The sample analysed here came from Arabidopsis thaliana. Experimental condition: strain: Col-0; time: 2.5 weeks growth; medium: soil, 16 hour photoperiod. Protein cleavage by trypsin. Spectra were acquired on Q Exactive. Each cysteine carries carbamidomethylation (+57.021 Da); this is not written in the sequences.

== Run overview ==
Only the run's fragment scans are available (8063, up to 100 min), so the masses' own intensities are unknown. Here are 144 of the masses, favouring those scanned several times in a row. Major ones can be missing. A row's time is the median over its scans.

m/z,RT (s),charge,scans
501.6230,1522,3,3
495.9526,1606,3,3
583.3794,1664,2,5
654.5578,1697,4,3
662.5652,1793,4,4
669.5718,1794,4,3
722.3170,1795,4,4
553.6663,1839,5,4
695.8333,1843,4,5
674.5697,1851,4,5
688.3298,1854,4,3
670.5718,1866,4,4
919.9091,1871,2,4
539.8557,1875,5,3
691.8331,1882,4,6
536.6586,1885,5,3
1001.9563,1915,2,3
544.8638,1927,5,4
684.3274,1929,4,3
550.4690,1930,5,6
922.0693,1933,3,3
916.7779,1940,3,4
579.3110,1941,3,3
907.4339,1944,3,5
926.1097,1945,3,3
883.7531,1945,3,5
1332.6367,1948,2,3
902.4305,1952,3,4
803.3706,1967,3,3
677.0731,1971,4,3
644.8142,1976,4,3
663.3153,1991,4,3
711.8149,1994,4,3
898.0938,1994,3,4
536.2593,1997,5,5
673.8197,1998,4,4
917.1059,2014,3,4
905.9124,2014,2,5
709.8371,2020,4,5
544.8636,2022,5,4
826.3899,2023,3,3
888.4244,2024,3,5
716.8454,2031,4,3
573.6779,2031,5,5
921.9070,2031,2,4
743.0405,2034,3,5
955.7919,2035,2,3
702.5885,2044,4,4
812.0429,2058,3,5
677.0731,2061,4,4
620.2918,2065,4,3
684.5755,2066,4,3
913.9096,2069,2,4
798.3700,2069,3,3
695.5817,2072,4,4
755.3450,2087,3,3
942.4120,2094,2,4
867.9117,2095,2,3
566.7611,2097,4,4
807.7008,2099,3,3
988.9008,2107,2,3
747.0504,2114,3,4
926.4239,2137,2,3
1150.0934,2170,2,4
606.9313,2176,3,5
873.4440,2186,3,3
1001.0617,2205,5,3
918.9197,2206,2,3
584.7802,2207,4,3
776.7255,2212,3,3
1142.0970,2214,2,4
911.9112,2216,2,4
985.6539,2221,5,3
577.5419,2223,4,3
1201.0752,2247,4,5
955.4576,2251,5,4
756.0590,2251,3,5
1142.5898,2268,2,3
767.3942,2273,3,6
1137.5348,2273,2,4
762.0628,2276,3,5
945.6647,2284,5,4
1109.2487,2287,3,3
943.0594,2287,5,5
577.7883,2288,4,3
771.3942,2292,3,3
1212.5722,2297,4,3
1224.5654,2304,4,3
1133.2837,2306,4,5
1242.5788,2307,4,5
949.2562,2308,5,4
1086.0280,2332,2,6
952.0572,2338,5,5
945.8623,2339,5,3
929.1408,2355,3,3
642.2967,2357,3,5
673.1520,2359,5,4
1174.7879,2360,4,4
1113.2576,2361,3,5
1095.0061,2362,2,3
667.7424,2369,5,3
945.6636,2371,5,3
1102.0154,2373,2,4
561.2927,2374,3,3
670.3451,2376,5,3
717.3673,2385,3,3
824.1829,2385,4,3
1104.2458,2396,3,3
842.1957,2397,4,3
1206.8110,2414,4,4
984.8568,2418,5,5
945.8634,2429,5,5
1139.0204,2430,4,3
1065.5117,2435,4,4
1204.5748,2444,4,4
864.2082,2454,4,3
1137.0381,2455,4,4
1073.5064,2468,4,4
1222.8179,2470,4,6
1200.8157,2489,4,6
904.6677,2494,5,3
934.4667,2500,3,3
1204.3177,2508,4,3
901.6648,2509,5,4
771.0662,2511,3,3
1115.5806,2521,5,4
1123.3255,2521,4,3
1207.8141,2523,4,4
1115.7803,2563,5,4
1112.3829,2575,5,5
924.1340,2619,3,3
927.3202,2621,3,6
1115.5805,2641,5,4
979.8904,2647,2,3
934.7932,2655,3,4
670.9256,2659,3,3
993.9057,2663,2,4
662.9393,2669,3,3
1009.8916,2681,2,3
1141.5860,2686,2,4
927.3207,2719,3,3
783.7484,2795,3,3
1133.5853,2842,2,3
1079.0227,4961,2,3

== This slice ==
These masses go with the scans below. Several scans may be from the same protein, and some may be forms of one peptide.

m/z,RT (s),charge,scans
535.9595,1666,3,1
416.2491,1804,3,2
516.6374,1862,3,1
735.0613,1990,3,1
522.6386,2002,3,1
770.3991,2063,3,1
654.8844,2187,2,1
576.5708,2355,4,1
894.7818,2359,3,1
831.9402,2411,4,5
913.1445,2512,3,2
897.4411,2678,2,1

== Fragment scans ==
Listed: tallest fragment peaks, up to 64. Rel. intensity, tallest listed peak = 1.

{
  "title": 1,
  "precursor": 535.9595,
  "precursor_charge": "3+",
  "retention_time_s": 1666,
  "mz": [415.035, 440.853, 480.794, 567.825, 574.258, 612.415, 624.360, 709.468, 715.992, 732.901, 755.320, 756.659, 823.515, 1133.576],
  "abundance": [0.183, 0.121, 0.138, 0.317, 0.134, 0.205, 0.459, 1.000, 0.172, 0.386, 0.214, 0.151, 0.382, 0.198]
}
Peaks accounted for:
480.79 y9 2+
567.83 y11 2+
612.42 y6
624.36 y12 2+
709.47 y7
823.52 y8
ID: AASELSSHNPPLALAK
P(correct): 0.90
Next best: none

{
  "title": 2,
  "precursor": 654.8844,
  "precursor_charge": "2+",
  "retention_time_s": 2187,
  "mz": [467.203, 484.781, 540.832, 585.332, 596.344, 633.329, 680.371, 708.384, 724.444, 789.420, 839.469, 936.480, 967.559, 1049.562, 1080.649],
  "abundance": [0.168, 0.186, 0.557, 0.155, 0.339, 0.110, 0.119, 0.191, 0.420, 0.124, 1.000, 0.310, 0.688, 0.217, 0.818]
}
Peaks accounted for:
540.83 y9 2+
585.33 b5
596.34 y10-H2O 2+
724.44 y6
789.42 b7
839.47 y7
936.48 b8
967.56 y8
1049.56 b9
1080.65 y9
ID: VELKDGFFILK
P(correct): 0.99
Next best: none

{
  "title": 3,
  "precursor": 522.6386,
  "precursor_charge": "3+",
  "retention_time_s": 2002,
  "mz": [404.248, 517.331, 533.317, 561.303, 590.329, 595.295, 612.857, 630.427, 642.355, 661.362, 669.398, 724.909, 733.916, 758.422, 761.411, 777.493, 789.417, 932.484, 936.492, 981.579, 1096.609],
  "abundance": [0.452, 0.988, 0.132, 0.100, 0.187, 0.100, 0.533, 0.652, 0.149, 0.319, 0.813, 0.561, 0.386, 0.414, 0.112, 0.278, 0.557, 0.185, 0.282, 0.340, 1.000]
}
Against scan 2, this peptide measures about 257.14 Da heavier. The peaks in common include scan 2's b7 and b8. Moved by the same mass, divided by the ion's charge: scan 2's y6 to 981.58 (y8 here), y7 to 1096.61 (y9 here), y9 2+ to 669.40 (y11 2+ here).
Peaks accounted for:
404.25 y3
517.33 y4
612.86 y10 2+
630.43 y5
642.36 b6
669.40 y11 2+
724.91 y12-H2O 2+
733.92 y12 2+
777.49 y6
789.42 b7
936.49 b8
981.58 y8
1096.61 y9
ID: VELKDGFFILKEK
P(correct): 0.99
Next best: none

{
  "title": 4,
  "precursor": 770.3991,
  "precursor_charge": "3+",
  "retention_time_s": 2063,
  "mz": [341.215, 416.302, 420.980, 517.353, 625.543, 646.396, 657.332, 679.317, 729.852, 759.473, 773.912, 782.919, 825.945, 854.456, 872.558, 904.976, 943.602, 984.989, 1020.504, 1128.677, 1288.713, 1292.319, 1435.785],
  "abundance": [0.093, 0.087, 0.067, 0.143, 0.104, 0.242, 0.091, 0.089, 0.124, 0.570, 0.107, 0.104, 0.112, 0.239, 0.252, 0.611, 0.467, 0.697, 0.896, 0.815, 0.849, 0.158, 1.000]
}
Peaks accounted for:
341.22 b4
416.30 y3
517.35 y4
646.40 y5
759.47 y6
773.91 y13-NH3 2+
825.95 y14 2+
854.46 y15 2+
872.56 y7
904.98 y16 2+
943.60 y8
984.99 y17 2+
1020.50 y18 2+
1128.68 y10
1288.71 y11
1435.79 y12
ID: GLVACTGSQFCGQAIIETKLR
P(correct): 0.99
Next best: none

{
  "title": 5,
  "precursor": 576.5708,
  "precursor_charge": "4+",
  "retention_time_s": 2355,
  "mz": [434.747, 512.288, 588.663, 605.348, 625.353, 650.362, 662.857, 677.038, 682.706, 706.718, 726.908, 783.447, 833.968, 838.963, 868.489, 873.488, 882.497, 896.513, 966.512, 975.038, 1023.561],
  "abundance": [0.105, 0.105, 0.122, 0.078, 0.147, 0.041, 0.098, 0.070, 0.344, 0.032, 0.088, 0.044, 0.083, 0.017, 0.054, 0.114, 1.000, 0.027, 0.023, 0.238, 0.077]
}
Peaks accounted for:
434.75 y6 2+
512.29 y17 4+
588.66 y14 3+
605.35 y9 2+
650.36 y16 3+
662.86 y10 2+
682.71 y17 3+
726.91 y11 2+
783.45 y12 2+
833.97 y13 2+
868.49 y6
873.49 y14-H2O 2+
882.50 y14 2+
966.51 y16-NH3 2+
975.04 y16 2+
1023.56 y17 2+
ID: VSAPGQPTIKDLLDLYNFRR
P(correct): 0.90
Next best: none

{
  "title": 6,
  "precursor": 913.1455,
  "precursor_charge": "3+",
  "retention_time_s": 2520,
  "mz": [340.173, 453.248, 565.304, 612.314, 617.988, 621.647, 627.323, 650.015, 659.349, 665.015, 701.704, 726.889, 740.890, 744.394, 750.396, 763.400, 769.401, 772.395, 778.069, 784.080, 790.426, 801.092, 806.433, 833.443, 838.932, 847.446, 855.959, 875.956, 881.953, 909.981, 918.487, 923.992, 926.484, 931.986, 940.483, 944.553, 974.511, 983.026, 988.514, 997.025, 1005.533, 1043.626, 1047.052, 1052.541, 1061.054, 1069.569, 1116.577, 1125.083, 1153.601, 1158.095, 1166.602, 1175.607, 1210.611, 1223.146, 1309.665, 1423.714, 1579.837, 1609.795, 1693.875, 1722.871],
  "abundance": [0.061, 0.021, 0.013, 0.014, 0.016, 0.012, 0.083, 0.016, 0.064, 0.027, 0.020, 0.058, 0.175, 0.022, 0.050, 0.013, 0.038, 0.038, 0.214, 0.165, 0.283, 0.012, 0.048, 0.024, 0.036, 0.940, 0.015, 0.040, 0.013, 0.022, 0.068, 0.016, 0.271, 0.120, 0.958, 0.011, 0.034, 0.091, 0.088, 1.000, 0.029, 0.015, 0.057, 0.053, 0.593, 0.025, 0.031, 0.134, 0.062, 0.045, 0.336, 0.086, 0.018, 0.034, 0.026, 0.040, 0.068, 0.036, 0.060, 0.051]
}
Peaks accounted for:
659.35 b11 2+
740.89 b12 2+
790.43 b13 2+
838.93 b14-NH3 2+
847.45 b14 2+
940.48 b15 2+
944.55 b8
988.51 b16-NH3 2+
997.03 b16 2+
1043.63 b9
1052.54 b17-NH3 2+
1061.05 b17 2+
1116.58 b18-NH3 2+
1125.08 b18 2+
1166.60 b19-H2O 2+
1175.61 b19 2+
1223.15 b20-H2O 2+
1579.84 b13
1693.88 b14
ID: NK(me2)PGVYTK(me2)VCNYVNWIQQTIAAN
P(correct): 0.75
Next best: none

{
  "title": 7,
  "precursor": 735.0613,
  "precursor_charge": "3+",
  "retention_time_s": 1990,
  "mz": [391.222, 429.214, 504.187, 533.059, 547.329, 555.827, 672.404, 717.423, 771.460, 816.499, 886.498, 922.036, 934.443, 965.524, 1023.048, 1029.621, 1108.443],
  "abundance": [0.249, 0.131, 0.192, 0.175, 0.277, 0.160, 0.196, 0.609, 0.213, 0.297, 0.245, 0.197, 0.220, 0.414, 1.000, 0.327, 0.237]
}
Peaks accounted for:
547.33 y5
717.42 y7
771.46 y15 2+
816.50 y8
886.50 y17 2+
922.04 y18 2+
965.52 y19 2+
1023.05 y20 2+
1029.62 y10
ID: SADSATEVVGEKNVVAVGVFPK
P(correct): 0.90
Next best: none

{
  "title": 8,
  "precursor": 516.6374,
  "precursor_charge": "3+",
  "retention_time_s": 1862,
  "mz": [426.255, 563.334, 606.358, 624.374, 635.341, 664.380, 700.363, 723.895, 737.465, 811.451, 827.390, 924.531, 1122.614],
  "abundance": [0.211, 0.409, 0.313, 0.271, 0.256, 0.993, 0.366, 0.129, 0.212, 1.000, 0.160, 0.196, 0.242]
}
Peaks accounted for:
563.33 y4
606.36 b6-H2O
624.37 b6
664.38 y5
737.47 b7
811.45 y6
924.53 y7
1122.61 y9
ID: KSPLPTLFTYRPK
P(correct): 0.90
Next best: none

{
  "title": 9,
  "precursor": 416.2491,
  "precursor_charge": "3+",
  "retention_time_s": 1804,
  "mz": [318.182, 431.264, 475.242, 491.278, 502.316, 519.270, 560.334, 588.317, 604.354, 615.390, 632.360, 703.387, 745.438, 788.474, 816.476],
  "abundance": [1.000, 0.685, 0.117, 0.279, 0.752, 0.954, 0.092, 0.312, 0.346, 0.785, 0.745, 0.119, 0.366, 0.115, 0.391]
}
Peaks accounted for:
318.18 y4
431.26 y5
491.28 a4
519.27 b4
615.39 y7
632.36 b5
745.44 b6
816.48 b7
ID: FRNTILALGGGK
P(correct): 0.90
Next best: none

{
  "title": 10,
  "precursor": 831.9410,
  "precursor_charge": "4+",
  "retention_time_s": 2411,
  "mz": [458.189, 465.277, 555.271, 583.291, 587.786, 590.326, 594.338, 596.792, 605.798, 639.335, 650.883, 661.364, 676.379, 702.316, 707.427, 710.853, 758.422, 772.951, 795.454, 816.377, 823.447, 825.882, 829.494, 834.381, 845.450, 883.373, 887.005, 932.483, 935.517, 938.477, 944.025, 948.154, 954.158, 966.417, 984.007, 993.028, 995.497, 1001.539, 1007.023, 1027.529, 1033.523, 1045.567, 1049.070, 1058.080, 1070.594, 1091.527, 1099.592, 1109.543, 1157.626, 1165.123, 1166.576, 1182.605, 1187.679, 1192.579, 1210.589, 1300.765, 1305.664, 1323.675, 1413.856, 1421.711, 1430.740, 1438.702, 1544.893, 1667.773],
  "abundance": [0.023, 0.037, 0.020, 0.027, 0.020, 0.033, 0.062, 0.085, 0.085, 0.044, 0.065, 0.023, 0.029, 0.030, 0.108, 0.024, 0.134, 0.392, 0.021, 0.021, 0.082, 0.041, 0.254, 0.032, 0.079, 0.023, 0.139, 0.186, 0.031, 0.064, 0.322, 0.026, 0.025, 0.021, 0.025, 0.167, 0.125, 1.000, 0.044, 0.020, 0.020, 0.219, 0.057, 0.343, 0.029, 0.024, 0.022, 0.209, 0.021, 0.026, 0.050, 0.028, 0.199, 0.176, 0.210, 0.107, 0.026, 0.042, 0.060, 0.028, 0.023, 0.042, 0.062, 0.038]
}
Peaks accounted for:
772.95 y13 2+
829.49 y14 2+
887.01 y15 2+
1544.89 y13
1667.77 b16
ID: SLPVDSAN(deam)QNPVSEIDLELVTEAATWLRKK
P(correct): 0.25
Next best: SLPVDSANQN(deam)PVSEIDLELVTEAATWLRKK - 0.25; SLPVDSANQ(deam)NPVSEIDLELVTEAATWLRKK - 0.05

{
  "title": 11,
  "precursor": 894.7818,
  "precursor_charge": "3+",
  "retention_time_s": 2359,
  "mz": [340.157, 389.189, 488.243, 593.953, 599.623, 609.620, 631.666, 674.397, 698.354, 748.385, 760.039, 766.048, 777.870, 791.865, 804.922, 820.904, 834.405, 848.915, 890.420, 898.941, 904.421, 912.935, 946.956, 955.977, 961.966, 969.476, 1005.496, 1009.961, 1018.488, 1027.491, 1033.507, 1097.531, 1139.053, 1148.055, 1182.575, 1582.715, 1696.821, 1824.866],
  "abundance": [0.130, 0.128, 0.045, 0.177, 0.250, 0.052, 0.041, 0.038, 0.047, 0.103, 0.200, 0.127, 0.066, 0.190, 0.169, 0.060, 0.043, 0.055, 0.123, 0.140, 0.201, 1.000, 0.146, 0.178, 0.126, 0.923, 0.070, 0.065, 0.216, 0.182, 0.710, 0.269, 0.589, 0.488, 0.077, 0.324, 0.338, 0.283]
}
Peaks accounted for:
904.42 b15-NH3 2+
912.94 b15 2+
961.97 y16 2+
969.48 b16 2+
1033.51 b17 2+
1097.53 b18 2+
1139.05 b19-H2O 2+
1148.06 b19 2+
1824.87 b15
ID: NKPGVYTKVCN(deam)YVNWIQQTIAAN
P(correct): 0.40
Next best: NKPGVYTKVCNYVN(deam)WIQQTIAAN - 0.35; N(deam)KPGVYTKVCNYVNWIQQTIAAN - 0.10
The doubt is over which residue is modified.

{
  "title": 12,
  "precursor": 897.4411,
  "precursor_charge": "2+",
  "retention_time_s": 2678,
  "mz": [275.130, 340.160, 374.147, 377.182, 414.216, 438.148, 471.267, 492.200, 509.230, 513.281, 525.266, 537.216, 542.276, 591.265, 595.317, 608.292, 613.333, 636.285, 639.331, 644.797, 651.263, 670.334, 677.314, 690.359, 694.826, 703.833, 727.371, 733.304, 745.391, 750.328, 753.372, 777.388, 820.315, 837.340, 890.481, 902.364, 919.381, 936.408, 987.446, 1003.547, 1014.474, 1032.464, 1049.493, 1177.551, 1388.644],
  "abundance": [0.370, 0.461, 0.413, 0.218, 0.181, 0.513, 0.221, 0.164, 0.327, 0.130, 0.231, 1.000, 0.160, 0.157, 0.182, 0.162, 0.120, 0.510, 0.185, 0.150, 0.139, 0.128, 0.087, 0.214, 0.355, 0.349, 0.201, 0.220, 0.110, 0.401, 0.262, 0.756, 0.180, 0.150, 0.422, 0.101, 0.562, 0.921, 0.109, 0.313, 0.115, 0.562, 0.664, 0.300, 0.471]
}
Peaks accounted for:
374.15 b3
377.18 int(NYV)
414.22 int(NWI)
438.15 int(CNY)
537.22 b4
542.28 int(NWIQ)
608.29 a5
636.29 b5
727.37 y7-H2O
733.30 b6-NH3
745.39 y7
750.33 b6
919.38 b7-NH3
936.41 b7
1032.46 b8-NH3
1049.49 b8
1177.55 b9
1388.64 b11-H2O
ID: VCNYVNWIQQTIAAN
P(correct): 0.99
Next best: none

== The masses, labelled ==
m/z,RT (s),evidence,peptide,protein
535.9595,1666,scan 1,AASELSSHNPPLALAK,PDIL1-2
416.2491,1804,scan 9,FRNTILALGGGK,OOP (or a close relative)
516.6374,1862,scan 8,KSPLPTLFTYRPK,EMB3004
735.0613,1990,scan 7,SADSATEVVGEKNVVAVGVFPK,PDIL1-2
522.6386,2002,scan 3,VELKDGFFILKEK,NIR1
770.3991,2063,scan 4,GLVACTGSQFCGQAIIETKLR,NIR1
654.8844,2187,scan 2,VELKDGFFILK,NIR1
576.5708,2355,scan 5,VSAPGQPTIKDLLDLYNFRR,EMB3004
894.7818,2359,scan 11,NKPGVYTKVCN(deam)YVNWIQQTIAAN (site uncertain),"Trypsin (P00761) of Sus scrofa, a contaminant"
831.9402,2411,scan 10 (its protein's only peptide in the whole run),SLPVDSAN(deam)QNPVSEIDLELVTEAATWLRKK (only a guess),"ITPK4, if the peptide is right (rests on one peptide)"
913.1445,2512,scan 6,NK(me2)PGVYTK(me2)VCNYVNWIQQTIAAN (uncertain),"Trypsin (P00761) of Sus scrofa, a contaminant, if the peptide is right"
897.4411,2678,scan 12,VCNYVNWIQQTIAAN,"Trypsin (P00761) of Sus scrofa, a contaminant"

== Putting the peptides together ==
- Scans 1 and 7: 2 peptides of Protein disulfide isomerase-like 1-2 (PDIL1-2, Q9SRG3). These scans cover residues 71-86 and 148-169 of its 508 residues.
- Scans 2, 3 and 4: 3 peptides of Ferredoxin--nitrite reductase, chloroplastic (NIR1, Q39161). These scans cover residues 50-62 and 460-480 of its 586 residues.
- Scans 5 and 8: 2 peptides of Bifunctional 3-dehydroquinate dehydratase/shikimate dehydrogenase, chloroplastic (EMB3004, Q9SQT8). These scans cover residues 145-157 and 299-318 of its 603 residues.
- Scans 11 and 12: 2 peptides of Trypsin (P00761, Sus scrofa), a common contaminant. These scans cover residues 209-231 of its 231 residues. Scan 6 may belong here too.